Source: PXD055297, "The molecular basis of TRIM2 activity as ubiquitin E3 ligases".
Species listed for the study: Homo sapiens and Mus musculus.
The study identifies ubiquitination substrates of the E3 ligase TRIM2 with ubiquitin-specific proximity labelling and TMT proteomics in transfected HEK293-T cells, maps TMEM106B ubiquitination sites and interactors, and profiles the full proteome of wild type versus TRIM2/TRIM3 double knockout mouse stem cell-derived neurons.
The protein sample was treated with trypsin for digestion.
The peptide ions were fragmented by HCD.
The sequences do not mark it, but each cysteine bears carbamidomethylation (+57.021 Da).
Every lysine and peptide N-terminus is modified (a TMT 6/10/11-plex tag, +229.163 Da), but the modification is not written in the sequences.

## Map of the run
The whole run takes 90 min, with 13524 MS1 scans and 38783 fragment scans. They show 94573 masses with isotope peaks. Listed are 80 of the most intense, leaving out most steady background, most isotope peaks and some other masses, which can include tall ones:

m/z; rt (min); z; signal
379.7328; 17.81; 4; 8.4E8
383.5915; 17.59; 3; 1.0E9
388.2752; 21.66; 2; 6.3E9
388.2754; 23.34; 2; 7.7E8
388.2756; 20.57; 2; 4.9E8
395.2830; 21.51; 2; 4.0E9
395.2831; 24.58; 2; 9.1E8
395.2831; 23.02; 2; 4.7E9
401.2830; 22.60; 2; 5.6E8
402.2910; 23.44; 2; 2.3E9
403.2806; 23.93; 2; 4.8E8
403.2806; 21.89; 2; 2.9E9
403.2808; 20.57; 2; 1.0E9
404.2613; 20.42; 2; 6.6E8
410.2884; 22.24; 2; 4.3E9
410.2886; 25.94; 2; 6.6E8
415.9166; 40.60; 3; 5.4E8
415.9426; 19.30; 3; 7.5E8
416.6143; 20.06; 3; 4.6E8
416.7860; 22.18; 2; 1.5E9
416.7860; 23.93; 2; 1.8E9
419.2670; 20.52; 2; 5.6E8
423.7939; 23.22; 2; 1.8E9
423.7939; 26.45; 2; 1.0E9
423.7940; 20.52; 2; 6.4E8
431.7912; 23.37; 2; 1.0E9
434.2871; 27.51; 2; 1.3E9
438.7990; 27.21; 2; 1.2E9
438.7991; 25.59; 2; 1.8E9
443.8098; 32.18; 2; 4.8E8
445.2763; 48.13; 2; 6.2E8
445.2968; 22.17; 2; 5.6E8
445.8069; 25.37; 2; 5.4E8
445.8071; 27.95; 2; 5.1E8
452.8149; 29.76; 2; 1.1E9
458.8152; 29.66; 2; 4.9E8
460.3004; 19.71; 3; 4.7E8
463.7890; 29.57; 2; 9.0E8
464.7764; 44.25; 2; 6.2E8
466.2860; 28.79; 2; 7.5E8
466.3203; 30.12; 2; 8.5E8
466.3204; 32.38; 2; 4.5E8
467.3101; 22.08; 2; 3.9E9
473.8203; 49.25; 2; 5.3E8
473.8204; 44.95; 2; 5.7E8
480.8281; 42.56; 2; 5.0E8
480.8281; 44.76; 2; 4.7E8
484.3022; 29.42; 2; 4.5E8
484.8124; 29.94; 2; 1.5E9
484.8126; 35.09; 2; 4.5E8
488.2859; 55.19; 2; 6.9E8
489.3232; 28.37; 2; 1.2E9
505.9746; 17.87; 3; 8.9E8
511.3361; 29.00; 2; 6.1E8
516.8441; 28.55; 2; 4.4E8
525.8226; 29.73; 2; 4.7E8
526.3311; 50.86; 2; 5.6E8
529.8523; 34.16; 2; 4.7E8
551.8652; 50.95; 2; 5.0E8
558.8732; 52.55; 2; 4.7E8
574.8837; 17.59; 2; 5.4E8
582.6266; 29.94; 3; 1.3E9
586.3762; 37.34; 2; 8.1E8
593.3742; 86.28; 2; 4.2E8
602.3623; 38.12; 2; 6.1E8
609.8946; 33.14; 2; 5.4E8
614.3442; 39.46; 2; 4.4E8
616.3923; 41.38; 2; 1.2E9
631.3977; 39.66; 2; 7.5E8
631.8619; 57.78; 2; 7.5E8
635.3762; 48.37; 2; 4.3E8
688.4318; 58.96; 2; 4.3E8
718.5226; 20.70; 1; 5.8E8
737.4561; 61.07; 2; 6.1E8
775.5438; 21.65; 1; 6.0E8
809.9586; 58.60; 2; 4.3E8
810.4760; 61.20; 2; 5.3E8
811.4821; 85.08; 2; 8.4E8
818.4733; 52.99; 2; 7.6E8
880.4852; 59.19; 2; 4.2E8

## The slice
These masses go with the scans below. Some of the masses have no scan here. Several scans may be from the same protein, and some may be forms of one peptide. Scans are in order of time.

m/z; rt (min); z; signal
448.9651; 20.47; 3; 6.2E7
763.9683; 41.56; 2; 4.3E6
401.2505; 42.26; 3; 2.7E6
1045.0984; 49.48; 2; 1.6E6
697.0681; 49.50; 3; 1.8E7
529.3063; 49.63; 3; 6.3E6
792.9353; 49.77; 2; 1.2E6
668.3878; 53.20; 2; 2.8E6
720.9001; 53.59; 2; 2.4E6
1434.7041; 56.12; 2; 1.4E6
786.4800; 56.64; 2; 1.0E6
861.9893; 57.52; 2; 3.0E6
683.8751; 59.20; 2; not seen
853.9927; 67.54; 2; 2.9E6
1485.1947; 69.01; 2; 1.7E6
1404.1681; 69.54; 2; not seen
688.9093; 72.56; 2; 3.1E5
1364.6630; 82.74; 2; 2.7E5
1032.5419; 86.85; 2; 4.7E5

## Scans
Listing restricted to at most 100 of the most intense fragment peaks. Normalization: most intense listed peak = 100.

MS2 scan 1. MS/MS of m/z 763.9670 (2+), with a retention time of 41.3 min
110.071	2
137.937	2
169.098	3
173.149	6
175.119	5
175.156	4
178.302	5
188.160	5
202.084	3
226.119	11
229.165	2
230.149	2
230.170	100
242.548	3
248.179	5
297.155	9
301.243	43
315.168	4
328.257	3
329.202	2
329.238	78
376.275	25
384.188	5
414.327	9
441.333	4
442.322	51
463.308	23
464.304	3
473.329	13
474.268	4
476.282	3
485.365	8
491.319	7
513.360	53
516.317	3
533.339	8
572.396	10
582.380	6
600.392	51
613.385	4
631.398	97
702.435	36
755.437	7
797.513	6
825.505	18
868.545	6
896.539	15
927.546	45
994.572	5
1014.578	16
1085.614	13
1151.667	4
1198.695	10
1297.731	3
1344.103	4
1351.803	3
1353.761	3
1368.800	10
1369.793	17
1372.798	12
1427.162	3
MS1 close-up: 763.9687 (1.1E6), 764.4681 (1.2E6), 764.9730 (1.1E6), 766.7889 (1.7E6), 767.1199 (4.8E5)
Matched peaks: 376.275 is y1 +K, 463.308 is y2 +S, 631.398 is y4 +PA, 702.435 is y5 +A, 927.546 is y7 +PQ, 1014.578 is y8 +S, 1085.614 is y9 +A, 1198.695 is y10 +I, 329.238 is b1 +V, 442.322 is b2 +I, 513.360 is b3 +A, 600.392 is b4 +S, 825.505 is b6 +PQ, 896.539 is b7 +A, 1151.667 is b10 +PAS, 613.385 is y4-18, 582.380 is b4-18, 301.243 is a1, 414.327 is a2, 485.365 is a3, 572.396 is a4, 797.513 is a6, 868.545 is a7, 169.098 is internal AP, 226.119 is internal PQ, 297.155 is internal PQA, 384.188 is internal ASPQ, 230.170 is cleaved tag
Putative peptide: VIASPQAPASK
Confidence: 99%
From: Coiled-coil domain-containing protein 86 (Ccdc86, Q9JJ89)

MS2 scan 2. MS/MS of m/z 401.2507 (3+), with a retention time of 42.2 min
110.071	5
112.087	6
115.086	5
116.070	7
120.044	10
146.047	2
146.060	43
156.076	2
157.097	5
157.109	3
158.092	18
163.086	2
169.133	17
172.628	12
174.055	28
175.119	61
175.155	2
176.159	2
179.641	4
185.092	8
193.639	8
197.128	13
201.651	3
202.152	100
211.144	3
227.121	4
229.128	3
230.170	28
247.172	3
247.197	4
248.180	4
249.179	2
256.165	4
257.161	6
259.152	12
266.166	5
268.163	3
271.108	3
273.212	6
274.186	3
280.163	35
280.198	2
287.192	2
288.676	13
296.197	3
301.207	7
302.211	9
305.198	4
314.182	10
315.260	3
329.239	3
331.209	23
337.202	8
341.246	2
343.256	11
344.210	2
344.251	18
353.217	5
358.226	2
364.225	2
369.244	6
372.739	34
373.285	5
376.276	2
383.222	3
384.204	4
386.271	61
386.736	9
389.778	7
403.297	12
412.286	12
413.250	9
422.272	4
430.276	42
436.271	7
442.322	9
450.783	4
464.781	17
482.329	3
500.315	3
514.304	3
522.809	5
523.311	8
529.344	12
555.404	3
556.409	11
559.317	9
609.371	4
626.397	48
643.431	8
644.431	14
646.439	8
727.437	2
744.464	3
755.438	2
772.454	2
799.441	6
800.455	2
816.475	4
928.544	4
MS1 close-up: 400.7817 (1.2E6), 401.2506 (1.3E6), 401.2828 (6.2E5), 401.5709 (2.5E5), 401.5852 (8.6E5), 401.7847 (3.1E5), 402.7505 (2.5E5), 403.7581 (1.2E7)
Matched peaks: 175.119 is y1 +R, 274.186 is y2 +V, 331.209 is y3 +G, 430.276 is y4 +V, 529.344 is y5 +V, 626.397 is y6 +P, 816.475 is y7 +W(kyn), 386.271 is b1 +R, 193.639 is b1(2+), 288.676 is b2(2+) +W(kyn), 337.202 is b3(2+) +P, 386.736 is b4(2+) +V, 436.271 is b5(2+) +V, 464.781 is b6(2+) +G, 157.109 is y1-18, 158.092 is y1-17, 257.161 is y2-17, 314.182 is y3-17, 413.250 is y4-17, 609.371 is y6-17, 799.441 is y7-17, 559.317 is b2-17, 280.163 is b2-17(2+), 755.438 is b4-17, 157.097 is internal VG, 169.133 is internal PV-28, 197.128 is internal PV, 256.165 is internal VVG, 296.197 is internal PVV, 353.217 is internal PVVG, 112.087 is immonium R-17, 230.170 is cleaved tag
Putative peptide: RW(kyn)PVVGVR
Confidence: 90%
From: Glycerol-3-phosphate dehydrogenase, mitochondrial (Gpd2, Q64521)

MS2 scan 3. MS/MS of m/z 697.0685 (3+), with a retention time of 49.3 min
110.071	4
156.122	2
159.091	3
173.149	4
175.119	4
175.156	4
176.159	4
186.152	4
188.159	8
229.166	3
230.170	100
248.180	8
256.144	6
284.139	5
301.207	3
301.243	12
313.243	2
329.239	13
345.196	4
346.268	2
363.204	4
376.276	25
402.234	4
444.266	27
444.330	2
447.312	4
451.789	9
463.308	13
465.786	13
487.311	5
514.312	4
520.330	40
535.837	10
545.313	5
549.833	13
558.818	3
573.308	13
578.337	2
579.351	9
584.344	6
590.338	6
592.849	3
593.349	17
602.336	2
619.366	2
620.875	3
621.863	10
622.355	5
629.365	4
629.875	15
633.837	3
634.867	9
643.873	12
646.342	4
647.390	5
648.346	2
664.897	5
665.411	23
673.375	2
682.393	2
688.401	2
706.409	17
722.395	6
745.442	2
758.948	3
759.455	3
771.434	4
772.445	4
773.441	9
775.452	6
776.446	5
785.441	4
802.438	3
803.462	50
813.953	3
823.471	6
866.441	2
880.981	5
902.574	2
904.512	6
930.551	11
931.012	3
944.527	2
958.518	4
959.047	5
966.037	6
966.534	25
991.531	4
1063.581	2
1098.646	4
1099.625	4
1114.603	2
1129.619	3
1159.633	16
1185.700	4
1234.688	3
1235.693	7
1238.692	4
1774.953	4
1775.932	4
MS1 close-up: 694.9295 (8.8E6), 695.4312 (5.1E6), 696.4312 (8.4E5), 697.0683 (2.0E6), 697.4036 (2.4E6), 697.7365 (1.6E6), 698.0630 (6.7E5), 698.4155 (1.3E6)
Matched peaks: 376.276 is y1 +K, 463.308 is y2 +S, 520.330 is y3 +G, 706.409 is y4 +W, 803.462 is y5 +P, 402.234 is y5(2+), 904.512 is y6 +T, 1159.633 is y9 +PAS, 758.948 is y10(2+) +K, 823.471 is y11(2+) +E, 880.981 is y12(2+) +D, 329.239 is b1 +V, 444.266 is b2 +D, 573.308 is b3 +E, 465.786 is b4(2+) +K, 514.312 is b5(2+) +P, 1098.646 is b6 +A, 549.833 is b6(2+), 1185.700 is b7 +S, 593.349 is b7(2+), 643.873 is b8(2+) +T, 785.441 is b10(2+) +PW, 813.953 is b11(2+) +G, 688.401 is y4-18, 345.196 is y4-17(2+), 584.344 is b7-18(2+), 634.867 is b8-18(2+), 301.243 is a1, 545.313 is a3, 256.144 is internal PW-28, 284.139 is internal PW, 487.311 is internal EK, 602.336 is internal DEK, 159.091 is immonium W, 230.170 is cleaved tag, 759.455 is y10(2+)+i
Putative peptide: VDEKPASTPWGSK
Confidence: 99%
From: Actin-related protein 2/3 complex subunit 1A (Arpc1a, Q9R0Q6)

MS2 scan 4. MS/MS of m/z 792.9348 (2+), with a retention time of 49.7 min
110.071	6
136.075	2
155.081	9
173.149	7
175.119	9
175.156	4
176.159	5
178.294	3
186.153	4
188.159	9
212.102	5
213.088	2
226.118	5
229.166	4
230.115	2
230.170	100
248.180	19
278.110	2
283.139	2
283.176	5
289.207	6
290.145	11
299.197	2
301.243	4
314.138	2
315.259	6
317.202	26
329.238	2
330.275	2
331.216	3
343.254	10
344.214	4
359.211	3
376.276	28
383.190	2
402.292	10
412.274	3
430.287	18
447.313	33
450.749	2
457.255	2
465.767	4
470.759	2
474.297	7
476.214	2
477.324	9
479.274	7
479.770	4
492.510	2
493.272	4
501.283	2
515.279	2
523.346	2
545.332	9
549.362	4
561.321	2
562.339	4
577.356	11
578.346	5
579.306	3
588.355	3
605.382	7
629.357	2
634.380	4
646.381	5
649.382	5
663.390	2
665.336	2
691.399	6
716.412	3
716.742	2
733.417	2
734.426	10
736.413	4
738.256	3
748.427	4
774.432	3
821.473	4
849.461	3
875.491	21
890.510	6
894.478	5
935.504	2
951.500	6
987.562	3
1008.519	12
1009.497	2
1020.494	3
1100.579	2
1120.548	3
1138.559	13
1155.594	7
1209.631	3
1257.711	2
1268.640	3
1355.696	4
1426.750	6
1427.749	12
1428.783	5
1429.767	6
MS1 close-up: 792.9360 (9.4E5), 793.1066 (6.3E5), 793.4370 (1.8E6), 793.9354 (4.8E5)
Matched peaks: 376.276 is y1 +K, 447.313 is y2 +A, 562.339 is y3 +D, 649.382 is y4 +S, 736.413 is y5 +S, 894.478 is y7 +GT, 951.500 is y8 +G, 1008.519 is y9 +G, 1155.594 is y10 +F, 317.202 is b1 +S, 430.287 is b2 +L, 577.356 is b3 +F, 634.380 is b4 +G, 691.399 is b5 +G, 748.427 is b6 +G, 849.461 is b7 +T, 1138.559 is b10 +SSD, 412.274 is b2-18, 1120.548 is b10-18, 289.207 is a1, 402.292 is a2, 549.362 is a3, 821.473 is a7, 230.170 is cleaved tag
Putative peptide: SLFGGGTSSDAK
Confidence: 99%
From: Hypoxia up-regulated protein 1 (Hyou1, Q9JKR6)

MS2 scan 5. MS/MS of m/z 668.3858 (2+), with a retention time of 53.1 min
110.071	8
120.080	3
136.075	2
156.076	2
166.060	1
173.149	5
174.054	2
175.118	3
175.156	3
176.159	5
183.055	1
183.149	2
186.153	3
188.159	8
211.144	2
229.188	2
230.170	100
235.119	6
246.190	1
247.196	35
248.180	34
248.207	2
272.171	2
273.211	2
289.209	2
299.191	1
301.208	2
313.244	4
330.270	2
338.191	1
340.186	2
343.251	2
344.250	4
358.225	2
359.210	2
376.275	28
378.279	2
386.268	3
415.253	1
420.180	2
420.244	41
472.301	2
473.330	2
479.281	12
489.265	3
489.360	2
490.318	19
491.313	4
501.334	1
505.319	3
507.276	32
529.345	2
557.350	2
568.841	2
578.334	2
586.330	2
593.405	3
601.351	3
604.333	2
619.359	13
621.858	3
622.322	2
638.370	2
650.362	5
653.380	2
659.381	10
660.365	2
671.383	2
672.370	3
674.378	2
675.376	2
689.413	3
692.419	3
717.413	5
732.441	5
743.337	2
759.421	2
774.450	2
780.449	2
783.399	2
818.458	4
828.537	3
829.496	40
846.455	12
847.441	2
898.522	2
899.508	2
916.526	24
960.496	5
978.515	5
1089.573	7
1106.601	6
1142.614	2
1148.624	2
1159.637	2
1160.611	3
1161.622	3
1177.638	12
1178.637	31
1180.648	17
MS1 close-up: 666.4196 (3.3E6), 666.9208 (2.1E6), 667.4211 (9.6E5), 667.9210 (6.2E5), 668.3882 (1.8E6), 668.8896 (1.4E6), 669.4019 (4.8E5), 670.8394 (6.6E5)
Matched peaks: 376.275 is y1 +K, 490.318 is y2 +N, 619.359 is y3 +E, 732.441 is y4 +L, 829.496 is y5 +P, 415.253 is y5(2+), 916.526 is y6 +S, 420.244 is b1 +W(kyn), 507.276 is b2 +S, 604.333 is b3 +P, 717.413 is b4 +L, 846.455 is b5 +E, 960.496 is b6 +N, 601.351 is y3-18, 898.522 is y6-18, 899.508 is y6-17, 489.265 is b2-18, 479.281 is a2, 689.413 is a4, 818.458 is a5, 659.381 is prec-18(2+), 340.186 is internal PLE, 230.170 is cleaved tag
Putative peptide: W(kyn)SPLENK
Confidence: 90%
From: Actin-related protein 2/3 complex subunit 1A (Arpc1a, Q9R0Q6)

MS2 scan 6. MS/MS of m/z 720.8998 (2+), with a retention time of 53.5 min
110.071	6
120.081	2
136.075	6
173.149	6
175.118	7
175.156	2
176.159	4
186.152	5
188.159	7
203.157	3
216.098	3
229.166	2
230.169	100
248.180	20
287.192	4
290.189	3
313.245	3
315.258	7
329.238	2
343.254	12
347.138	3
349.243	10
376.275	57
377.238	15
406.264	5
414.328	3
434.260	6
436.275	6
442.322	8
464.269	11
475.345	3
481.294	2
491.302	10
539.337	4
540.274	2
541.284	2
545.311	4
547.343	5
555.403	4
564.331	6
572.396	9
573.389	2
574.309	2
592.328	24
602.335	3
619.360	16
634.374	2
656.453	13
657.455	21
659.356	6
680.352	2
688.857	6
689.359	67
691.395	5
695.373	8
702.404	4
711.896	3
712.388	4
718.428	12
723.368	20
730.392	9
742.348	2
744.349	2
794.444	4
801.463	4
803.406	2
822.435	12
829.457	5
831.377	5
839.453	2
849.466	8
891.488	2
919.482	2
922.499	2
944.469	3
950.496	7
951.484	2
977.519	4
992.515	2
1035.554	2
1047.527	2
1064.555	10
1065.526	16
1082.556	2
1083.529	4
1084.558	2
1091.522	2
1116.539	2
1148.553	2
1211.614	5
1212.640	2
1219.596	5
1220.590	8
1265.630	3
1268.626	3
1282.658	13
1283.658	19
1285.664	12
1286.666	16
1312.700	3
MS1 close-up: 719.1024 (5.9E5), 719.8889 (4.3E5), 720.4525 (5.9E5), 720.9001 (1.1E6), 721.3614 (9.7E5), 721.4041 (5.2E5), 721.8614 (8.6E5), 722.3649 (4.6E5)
Matched peaks: 376.275 is y1 +K, 491.302 is y2 +D, 619.360 is y3 +Q, 718.428 is y4 +V, 849.466 is y5 +M, 977.519 is y6 +Q, 1064.555 is y7 +S, 377.238 is b1 +F, 464.269 is b2 +S, 592.328 is b3 +Q, 723.368 is b4 +M, 822.435 is b5 +V, 950.496 is b6 +Q, 1065.526 is b7 +D, 602.335 is y3-17, 349.243 is a1, 436.275 is a2, 564.331 is a3, 695.373 is a4, 794.444 is a5, 922.499 is a6, 711.896 is prec-18(2+), 712.388 is prec-17(2+), 347.138 is internal SQM, 120.081 is immonium F, 230.169 is cleaved tag
Putative peptide: FSQMVQDK
Confidence: 99%
From: Coiled-coil domain-containing protein 86 (Ccdc86, Q9JJ89)

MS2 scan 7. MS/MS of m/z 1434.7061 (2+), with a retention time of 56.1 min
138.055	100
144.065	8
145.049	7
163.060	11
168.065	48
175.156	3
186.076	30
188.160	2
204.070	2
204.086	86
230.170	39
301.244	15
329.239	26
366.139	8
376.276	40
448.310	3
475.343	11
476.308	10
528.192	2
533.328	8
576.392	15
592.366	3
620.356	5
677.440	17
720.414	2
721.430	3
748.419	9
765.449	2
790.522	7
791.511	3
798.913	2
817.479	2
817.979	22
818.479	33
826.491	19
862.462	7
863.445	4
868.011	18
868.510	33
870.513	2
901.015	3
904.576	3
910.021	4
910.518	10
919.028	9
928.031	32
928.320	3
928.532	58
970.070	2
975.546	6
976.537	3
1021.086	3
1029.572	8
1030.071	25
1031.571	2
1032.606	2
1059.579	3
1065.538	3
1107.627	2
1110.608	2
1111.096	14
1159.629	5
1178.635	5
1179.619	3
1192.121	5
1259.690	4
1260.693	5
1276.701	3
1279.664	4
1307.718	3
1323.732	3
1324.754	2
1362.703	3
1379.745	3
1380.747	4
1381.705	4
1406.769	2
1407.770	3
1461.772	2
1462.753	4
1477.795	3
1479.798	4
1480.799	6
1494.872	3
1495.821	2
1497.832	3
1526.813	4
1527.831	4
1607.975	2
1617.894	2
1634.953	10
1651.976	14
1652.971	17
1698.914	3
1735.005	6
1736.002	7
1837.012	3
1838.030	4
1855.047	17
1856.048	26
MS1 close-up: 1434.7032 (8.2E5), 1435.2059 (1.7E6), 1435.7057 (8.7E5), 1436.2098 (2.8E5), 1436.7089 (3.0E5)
Matched peaks: 376.276 is y1 +K, 475.343 is y2 +V, 576.392 is y3 +T, 677.440 is y4 +T, 790.522 is y5 +L, 329.239 is b1 +V, 476.308 is b2 +F, 533.328 is b3 +G, 620.356 is b4 +S, 748.419 is b5 +Q, 862.462 is b6 +N, 975.546 is b7 +L, 1276.701 is b10 +TTV, 1159.629 is b9-18, 1259.690 is b10-17, 301.244 is a1, 448.310 is a2, 592.366 is a4, 138.055 is HexNAc fragment, 144.065 is HexNAc fragment, 168.065 is HexNAc-2H2O, 186.076 is HexNAc-H2O, 204.086 is HexNAc, 366.139 is HexHexNAc, 528.192 is Hex2HexNAc, 826.491 is Y0(2+), 928.031 is Y1(2+), 1029.572 is Y2(2+), 1110.608 is Y3(2+), 1651.976 is Y0, 1855.047 is Y1, 230.170 is cleaved tag, 928.532 is Y1(2+)+i, 1260.693 is b10-17+i, 1652.971 is Y0+i, 1856.048 is Y1+i
Putative peptide: VFGSQN(HexNAc2Hex5)LTTVK
Confidence: 90%
From: Hypoxia up-regulated protein 1 (Hyou1, Q9JKR6)

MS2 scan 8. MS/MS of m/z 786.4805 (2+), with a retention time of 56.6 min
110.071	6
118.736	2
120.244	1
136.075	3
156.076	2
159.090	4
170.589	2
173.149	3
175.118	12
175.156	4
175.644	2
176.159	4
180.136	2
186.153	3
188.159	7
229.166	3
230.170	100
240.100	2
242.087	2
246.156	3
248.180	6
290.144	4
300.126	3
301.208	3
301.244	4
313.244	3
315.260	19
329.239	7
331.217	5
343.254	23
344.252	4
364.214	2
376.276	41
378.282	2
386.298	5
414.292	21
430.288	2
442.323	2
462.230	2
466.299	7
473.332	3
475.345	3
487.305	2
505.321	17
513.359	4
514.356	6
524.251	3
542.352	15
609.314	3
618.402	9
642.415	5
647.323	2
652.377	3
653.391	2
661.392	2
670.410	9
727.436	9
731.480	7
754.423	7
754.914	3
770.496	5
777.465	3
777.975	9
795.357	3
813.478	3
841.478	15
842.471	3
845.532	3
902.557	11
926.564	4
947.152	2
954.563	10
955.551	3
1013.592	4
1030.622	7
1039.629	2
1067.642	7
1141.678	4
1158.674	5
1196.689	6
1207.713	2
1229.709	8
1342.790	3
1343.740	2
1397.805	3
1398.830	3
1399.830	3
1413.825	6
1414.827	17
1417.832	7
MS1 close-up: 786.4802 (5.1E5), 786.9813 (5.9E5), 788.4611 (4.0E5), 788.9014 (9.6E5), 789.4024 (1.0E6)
Matched peaks: 376.276 is y1 +K, 505.321 is y2 +E, 618.402 is y3 +L, 731.480 is y4 +L, 845.532 is y5 +N, 902.557 is y6 +G, 1030.622 is y7 +Q, 1158.674 is y8 +Q, 1229.709 is y9 +A, 343.254 is b1 +L, 414.292 is b2 +A, 542.352 is b3 +Q, 670.410 is b4 +Q, 727.436 is b5 +G, 841.478 is b6 +N, 954.563 is b7 +L, 1067.642 is b8 +L, 1196.689 is b9 +E, 487.305 is y2-18, 1013.592 is y7-17, 653.391 is b4-17, 315.260 is a1, 386.298 is a2, 514.356 is a3, 642.415 is a4, 813.478 is a6, 926.564 is a7, 777.465 is prec-18(2+), 777.975 is prec-17(2+), 230.170 is cleaved tag
Putative peptide: LAQQGNLLEK
Confidence: 99%
From: AP-4 complex subunit epsilon-1 (Ap4e1, Q80V94)

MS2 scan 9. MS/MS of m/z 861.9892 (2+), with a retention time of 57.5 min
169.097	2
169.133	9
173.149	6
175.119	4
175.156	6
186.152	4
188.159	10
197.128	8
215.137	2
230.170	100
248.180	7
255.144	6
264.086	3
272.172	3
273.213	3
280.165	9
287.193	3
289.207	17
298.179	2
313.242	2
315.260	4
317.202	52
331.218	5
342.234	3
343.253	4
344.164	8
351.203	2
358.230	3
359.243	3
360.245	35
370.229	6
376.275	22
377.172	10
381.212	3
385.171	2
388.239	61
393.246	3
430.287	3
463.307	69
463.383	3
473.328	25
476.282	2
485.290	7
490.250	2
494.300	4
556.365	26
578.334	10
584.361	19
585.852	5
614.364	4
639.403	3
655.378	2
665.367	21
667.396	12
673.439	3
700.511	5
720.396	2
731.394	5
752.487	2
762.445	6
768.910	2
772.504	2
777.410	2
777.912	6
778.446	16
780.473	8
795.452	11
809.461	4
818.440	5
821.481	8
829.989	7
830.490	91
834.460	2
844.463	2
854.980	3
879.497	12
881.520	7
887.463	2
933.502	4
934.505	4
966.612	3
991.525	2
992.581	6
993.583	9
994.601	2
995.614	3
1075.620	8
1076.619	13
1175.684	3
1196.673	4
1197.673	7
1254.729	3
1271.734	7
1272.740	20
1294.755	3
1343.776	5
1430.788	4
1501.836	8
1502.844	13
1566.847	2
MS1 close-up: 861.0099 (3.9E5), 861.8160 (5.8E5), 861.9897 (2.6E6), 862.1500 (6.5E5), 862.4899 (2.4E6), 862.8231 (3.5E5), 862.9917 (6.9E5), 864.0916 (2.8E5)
Matched peaks: 376.275 is y1 +K, 463.307 is y2 +S, 578.334 is y3 +D, 665.367 is y4 +S, 778.446 is y5 +L, 879.497 is y6 +T, 992.581 is y7 +L, 317.202 is b1 +S, 388.239 is b2 +A, 485.290 is b3 +P, 584.361 is b4 +V, 731.394 is b5 +M(ox), 1075.620 is y8-64, 1271.734 is y10-64, 370.229 is b2-18, 667.396 is b5-64, 1196.673 is b10-64, 289.207 is a1, 360.245 is a2, 556.365 is a4, 829.989 is prec-64(2+), 344.164 is internal PVM(ox), 230.170 is cleaved tag
Putative peptide: SAPVM(ox)LTLSDSK
Confidence: 99%
From: Retinoblastoma-binding protein 5 (Rbbp5, Q8BX09)

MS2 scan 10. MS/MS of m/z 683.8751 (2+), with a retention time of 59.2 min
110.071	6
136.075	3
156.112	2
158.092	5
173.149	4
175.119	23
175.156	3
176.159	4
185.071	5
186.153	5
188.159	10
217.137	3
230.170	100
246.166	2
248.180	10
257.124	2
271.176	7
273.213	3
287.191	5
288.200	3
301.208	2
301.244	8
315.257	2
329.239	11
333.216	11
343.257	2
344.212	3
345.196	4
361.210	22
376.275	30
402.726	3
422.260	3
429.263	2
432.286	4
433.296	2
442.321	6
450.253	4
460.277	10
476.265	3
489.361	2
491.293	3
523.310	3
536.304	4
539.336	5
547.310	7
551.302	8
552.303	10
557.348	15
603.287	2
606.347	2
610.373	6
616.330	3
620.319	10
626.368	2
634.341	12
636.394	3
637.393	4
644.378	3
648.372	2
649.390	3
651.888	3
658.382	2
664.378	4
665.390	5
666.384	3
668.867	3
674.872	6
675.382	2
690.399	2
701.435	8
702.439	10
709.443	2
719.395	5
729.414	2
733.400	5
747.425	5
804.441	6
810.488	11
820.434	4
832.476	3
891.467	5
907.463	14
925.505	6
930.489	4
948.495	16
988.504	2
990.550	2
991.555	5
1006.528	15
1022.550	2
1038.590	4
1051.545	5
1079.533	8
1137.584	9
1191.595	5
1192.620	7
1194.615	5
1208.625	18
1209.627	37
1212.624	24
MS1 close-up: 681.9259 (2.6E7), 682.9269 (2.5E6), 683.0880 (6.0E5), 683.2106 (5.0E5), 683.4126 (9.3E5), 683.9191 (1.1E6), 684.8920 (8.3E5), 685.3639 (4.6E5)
Matched peaks: 175.119 is y1 +R, 288.200 is y2 +I, 476.265 is y4 +GM, 620.319 is y6 +GS, 733.400 is y7 +L, 820.434 is y8 +S, 907.463 is y9 +S, 1006.528 is y10 +V, 361.210 is b1 +M, 460.277 is b2 +V, 547.310 is b3 +S, 634.341 is b4 +S, 747.425 is b5 +L, 804.441 is b6 +G, 891.467 is b7 +S, 948.495 is b8 +G, 1079.533 is b9 +M, 1192.620 is b10 +I, 158.092 is y1-17, 271.176 is y2-17, 603.287 is y6-17, 616.330 is b4-18, 729.414 is b5-18, 930.489 is b8-18, 333.216 is a1, 432.286 is a2, 606.347 is a4, 1051.545 is a9, 674.872 is prec-18(2+), 230.170 is cleaved tag
Putative peptide: MVSSLGSGMIR
Confidence: 99%
From: Phosphatidylinositol-3-phosphatase SAC1 (Sacm1l, Q9EP69)

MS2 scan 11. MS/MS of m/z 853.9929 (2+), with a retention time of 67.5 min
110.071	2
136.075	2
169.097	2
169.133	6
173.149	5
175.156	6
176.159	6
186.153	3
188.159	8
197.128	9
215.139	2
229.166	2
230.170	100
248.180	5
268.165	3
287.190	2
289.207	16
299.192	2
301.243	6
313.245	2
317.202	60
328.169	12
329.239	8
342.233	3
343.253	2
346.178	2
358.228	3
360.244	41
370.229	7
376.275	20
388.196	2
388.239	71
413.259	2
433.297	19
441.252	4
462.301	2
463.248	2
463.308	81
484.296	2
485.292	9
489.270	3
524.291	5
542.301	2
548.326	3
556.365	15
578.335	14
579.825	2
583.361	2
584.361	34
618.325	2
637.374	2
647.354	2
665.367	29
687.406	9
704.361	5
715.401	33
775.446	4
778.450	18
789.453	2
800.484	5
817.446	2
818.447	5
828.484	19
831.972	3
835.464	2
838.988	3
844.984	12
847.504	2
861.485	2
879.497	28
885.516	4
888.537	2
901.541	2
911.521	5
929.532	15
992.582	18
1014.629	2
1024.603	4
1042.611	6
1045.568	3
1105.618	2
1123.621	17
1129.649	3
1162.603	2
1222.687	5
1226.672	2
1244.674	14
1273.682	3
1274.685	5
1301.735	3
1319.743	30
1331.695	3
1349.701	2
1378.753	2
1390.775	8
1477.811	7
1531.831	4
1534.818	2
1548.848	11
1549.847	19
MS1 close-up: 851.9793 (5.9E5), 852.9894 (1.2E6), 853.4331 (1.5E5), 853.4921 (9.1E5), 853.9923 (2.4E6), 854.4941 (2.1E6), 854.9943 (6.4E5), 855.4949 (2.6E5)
Against scan 9, the neutral mass is about 15.99 Da lighter. Shared peaks include scan 9's b4, y1, y2, y3, y4, y5, y6 and y7. Moved by the same mass: that scan's b5 to 715.401.
Matched peaks: 376.275 is y1 +K, 463.308 is y2 +S, 578.335 is y3 +D, 665.367 is y4 +S, 778.450 is y5 +L, 879.497 is y6 +T, 992.582 is y7 +L, 1123.621 is y8 +M, 1222.687 is y9 +V, 1319.743 is y10 +P, 1390.775 is y11 +A, 317.202 is b1 +S, 388.239 is b2 +A, 485.292 is b3 +P, 584.361 is b4 +V, 715.401 is b5 +M, 828.484 is b6 +L, 929.532 is b7 +T, 1042.611 is b8 +L, 1129.649 is b9 +S, 1244.674 is b10 +D, 1331.695 is b11 +S, 647.354 is y4-18, 861.485 is y6-18, 1105.618 is y8-18, 1301.735 is y10-18, 370.229 is b2-18, 911.521 is b7-18, 1024.603 is b8-18, 1226.672 is b10-18, 289.207 is a1, 360.244 is a2, 556.365 is a4, 687.406 is a5, 800.484 is a6, 901.541 is a7, 844.984 is prec-18(2+), 169.097 is internal AP, 169.133 is internal PV-28, 197.128 is internal PV, 215.139 is internal LT, 268.165 is internal APV, 328.169 is internal PVM, 346.178 is internal MLT, 441.252 is internal PVML, 542.301 is internal PVMLT, 230.170 is cleaved tag
Putative peptide: SAPVMLTLSDSK
Confidence: 99%
From: Retinoblastoma-binding protein 5 (Rbbp5, Q8BX09)

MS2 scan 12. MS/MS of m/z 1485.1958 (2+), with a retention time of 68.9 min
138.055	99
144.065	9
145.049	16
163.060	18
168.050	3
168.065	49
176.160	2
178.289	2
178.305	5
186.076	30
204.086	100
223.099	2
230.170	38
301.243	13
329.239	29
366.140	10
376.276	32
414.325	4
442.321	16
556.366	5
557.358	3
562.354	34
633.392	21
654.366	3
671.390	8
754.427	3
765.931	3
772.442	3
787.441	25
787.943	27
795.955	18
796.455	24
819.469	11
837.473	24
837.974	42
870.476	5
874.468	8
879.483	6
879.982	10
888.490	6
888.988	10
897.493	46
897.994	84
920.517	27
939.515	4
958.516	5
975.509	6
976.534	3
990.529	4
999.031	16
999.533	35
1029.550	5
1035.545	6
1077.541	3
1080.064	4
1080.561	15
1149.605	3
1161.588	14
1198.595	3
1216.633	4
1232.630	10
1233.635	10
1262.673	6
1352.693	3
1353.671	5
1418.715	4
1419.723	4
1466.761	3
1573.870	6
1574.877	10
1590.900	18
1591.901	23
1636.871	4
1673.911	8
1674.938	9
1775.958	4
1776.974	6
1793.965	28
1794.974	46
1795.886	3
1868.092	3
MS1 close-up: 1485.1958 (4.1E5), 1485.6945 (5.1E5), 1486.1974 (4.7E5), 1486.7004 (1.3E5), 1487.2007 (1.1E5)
Matched peaks: 376.276 is y1 +K, 562.354 is y2 +W, 633.392 is y3 +A, 819.469 is y4 +W, 920.517 is y5 +T, 1035.545 is y6 +D, 1262.673 is y8 +IN, 329.239 is b1 +V, 442.321 is b2 +I, 556.366 is b3 +N, 671.390 is b4 +D, 772.442 is b5 +T, 958.516 is b6 +W, 1029.550 is b7 +A, 654.366 is b4-17, 754.427 is b5-18, 1198.595 is b8-17, 301.243 is a1, 414.325 is a2, 138.055 is HexNAc fragment, 144.065 is HexNAc fragment, 168.065 is HexNAc-2H2O, 186.076 is HexNAc-H2O, 204.086 is HexNAc, 366.140 is HexHexNAc, 795.955 is Y0(2+), 897.493 is Y1(2+), 999.031 is Y2(2+), 1080.064 is Y3(2+), 1590.900 is Y0, 1793.965 is Y1, 230.170 is cleaved tag, 796.455 is Y0(2+)+i, 897.994 is Y1(2+)+i, 999.533 is Y2(2+)+i, 1591.901 is Y0+i, 1794.974 is Y1+i
Putative peptide: VIN(HexNAc2Hex6)DTWAWK
Confidence: 90%
From: Hypoxia up-regulated protein 1 (Hyou1, Q9JKR6)

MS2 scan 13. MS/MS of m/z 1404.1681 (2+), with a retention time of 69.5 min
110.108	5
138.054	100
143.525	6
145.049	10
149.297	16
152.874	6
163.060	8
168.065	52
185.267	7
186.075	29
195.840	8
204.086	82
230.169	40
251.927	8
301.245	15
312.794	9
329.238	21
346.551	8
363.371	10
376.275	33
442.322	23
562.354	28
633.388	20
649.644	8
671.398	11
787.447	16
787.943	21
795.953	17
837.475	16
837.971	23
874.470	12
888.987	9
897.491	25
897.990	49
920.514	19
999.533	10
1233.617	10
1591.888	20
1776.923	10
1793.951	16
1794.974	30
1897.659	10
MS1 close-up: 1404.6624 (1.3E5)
Matched peaks: 376.275 is y1 +K, 562.354 is y2 +W, 633.388 is y3 +A, 920.514 is y5 +TW, 329.238 is b1 +V, 442.322 is b2 +I, 301.245 is a1, 138.054 is HexNAc fragment, 168.065 is HexNAc-2H2O, 186.075 is HexNAc-H2O, 204.086 is HexNAc, 795.953 is Y0(2+), 897.491 is Y1(2+), 230.169 is cleaved tag, 897.990 is Y1(2+)+i
Putative peptide: VIN(HexNAc2Hex5)DTWAWK
Confidence: 90%
From: Hypoxia up-regulated protein 1 (Hyou1, Q9JKR6)

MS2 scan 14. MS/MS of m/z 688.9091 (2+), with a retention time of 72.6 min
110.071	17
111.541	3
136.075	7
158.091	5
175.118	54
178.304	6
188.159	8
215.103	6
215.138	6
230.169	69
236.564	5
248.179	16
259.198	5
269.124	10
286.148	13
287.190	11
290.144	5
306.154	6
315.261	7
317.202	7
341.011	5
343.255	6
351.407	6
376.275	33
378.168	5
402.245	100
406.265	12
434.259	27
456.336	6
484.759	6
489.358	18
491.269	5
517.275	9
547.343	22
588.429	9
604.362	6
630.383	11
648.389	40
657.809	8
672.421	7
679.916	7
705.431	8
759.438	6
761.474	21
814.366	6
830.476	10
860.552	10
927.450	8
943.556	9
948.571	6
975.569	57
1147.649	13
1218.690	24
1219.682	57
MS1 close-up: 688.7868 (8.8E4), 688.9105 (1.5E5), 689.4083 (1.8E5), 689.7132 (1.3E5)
Matched peaks: 175.118 is y1 +R, 402.245 is y3 +VQ, 517.275 is y4 +D, 830.476 is y7 +TIV, 943.556 is y8 +I, 287.190 is b1 +G, 434.259 is b2 +F, 547.343 is b3 +I, 648.389 is b4 +T, 761.474 is b5 +I, 975.569 is b7 +VD, 158.091 is y1-17, 286.148 is y2-17, 630.383 is b4-18, 259.198 is a1, 406.265 is a2, 215.103 is internal VD, 215.138 is internal IT, 230.169 is cleaved tag
Putative peptide: GFITIVDVQR
Confidence: 99%
From: Glycerol-3-phosphate dehydrogenase, mitochondrial (Gpd2, Q64521)

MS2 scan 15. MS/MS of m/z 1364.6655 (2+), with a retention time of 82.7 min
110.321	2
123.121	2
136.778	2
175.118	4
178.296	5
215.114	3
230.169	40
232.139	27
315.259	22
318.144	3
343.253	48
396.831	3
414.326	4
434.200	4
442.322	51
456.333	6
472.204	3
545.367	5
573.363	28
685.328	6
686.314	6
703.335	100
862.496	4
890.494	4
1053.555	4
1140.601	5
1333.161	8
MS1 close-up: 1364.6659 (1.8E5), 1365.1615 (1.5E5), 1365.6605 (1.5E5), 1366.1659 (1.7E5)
Matched peaks: 175.118 is y1 +R, 232.139 is y2 +G, 434.200 is y4 +SD, 703.335 is y7 +PAT, 343.253 is b1 +I, 442.322 is b2 +V, 573.363 is b3 +M, 890.494 is b6 +PGY, 1053.555 is b7 +Y, 1140.601 is b8 +S, 215.114 is y2-17, 685.328 is y7-18, 686.314 is y7-17, 315.259 is a1, 414.326 is a2, 545.367 is a3, 318.144 is internal PGY, 472.204 is internal PATSD, 230.169 is cleaved tag
Putative peptide: IVMPGYYSPENM(ox)GLLDPATSDGR
Confidence: 85%
Close rivals: something unlisted [15%]
From: Glycerol-3-phosphate dehydrogenase, mitochondrial (Gpd2, Q64521)

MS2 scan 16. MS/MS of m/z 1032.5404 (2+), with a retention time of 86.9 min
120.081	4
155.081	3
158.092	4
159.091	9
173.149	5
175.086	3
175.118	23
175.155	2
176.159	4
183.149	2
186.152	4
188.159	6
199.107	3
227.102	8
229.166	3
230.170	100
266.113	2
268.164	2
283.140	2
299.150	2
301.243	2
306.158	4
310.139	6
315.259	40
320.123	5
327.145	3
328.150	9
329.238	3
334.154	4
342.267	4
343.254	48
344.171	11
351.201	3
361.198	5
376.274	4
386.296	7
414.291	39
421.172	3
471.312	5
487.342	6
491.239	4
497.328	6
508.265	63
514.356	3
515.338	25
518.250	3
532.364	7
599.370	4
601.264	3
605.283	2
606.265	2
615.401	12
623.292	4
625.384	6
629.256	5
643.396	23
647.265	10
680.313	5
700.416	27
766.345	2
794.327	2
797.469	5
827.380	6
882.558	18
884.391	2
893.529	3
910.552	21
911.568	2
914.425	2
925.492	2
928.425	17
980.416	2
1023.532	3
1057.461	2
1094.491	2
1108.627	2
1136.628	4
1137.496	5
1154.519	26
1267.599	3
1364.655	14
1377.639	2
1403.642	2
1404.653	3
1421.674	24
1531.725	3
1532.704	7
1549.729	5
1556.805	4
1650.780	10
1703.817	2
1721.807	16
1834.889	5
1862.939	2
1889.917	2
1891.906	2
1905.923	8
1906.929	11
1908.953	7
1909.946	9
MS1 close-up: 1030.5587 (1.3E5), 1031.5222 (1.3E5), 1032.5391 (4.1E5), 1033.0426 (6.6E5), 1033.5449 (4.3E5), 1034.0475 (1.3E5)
Matched peaks: 175.118 is y1 +R, 361.198 is y2 +W, 508.265 is y3 +F, 623.292 is y4 +D, 680.313 is y5 +G, 827.380 is y6 +F, 928.425 is y7 +T, 1057.461 is y8 +E, 1154.519 is y9 +P, 1267.599 is y10 +L, 1364.655 is y11 +P, 1421.674 is y12 +G, 1549.729 is y13 +Q, 1650.780 is y14 +T, 1721.807 is y15 +A, 343.254 is b1 +I, 414.291 is b2 +A, 515.338 is b3 +T, 643.396 is b4 +Q, 700.416 is b5 +G, 797.469 is b6 +P, 910.552 is b7 +L, 1556.805 is b13, 158.092 is y1-17, 344.171 is y2-17, 491.239 is y3-17, 605.283 is y4-18, 606.265 is y4-17, 1137.496 is y9-17, 1404.653 is y12-17, 1531.725 is y13-18, 1532.704 is y13-17, 1703.817 is y15-18, 497.328 is b3-18, 625.384 is b4-18, 893.529 is b7-17, 315.259 is a1, 386.296 is a2, 487.342 is a3, 615.401 is a4, 882.558 is a7, 1023.532 is prec-18(2+), 155.081 is internal GP, 199.107 is internal PE-28, 227.102 is internal PE, 268.164 is internal GPL, 283.140 is internal QGP, 306.158 is internal FW-28, 310.139 is internal PET-18, 320.123 is internal FGD, 328.150 is internal PET, 334.154 is internal FW, 421.172 is internal TFGD, 647.265 is internal PETFGD, 120.081 is immonium F, 159.091 is immonium W, 230.170 is cleaved tag
Putative peptide: IATQGPLPETFGDFWR
Confidence: 99%
From: Receptor-type tyrosine-protein phosphatase S (Ptprs, B0V2N1)

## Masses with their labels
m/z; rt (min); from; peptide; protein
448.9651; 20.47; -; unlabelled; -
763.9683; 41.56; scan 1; VIASPQAPASK; Ccdc86
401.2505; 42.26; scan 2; RW(kyn)PVVGVR; Gpd2
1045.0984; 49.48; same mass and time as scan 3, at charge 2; VDEKPASTPWGSK; Arpc1a
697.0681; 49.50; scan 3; VDEKPASTPWGSK; Arpc1a
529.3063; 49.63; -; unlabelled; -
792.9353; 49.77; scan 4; SLFGGGTSSDAK; Hyou1
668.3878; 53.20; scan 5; W(kyn)SPLENK; Arpc1a
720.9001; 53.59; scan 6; FSQMVQDK; Ccdc86
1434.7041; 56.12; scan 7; VFGSQN(HexNAc2Hex5)LTTVK; Hyou1
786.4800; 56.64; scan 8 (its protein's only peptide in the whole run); LAQQGNLLEK; Ap4e1 (rests on one peptide)
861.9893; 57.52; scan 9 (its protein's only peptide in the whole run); SAPVM(ox)LTLSDSK; Rbbp5 (rests on one peptide)
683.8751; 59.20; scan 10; MVSSLGSGMIR; Sacm1l
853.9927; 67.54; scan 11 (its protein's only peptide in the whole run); SAPVMLTLSDSK; Rbbp5 (rests on one peptide)
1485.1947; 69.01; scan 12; VIN(HexNAc2Hex6)DTWAWK; Hyou1
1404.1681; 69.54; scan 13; VIN(HexNAc2Hex5)DTWAWK; Hyou1
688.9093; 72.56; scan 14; GFITIVDVQR; Gpd2
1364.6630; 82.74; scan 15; IVMPGYYSPENM(ox)GLLDPATSDGR; Gpd2
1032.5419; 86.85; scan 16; IATQGPLPETFGDFWR; Ptprs

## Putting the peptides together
- Scans 1 and 6: 2 peptides of Coiled-coil domain-containing protein 86 (Ccdc86, Q9JJ89). These scans cover residues 280-290 and 320-327 of its 426 residues.
- Scans 2, 14 and 15: 3 peptides of Glycerol-3-phosphate dehydrogenase, mitochondrial (Gpd2, Q64521). These scans cover residues 317-339, 518-525 and 641-650 of its 727 residues.
- Scans 3 and 5: 2 peptides of Actin-related protein 2/3 complex subunit 1A (Arpc1a, Q9R0Q6). These scans cover residues 104-110 and 176-188 of its 370 residues.
- Scans 4, 7, 12 and 13: 3 peptides of Hypoxia up-regulated protein 1 (Hyou1, Q9JKR6). These scans cover residues 510-520, 583-594 and 860-868 of its 999 residues.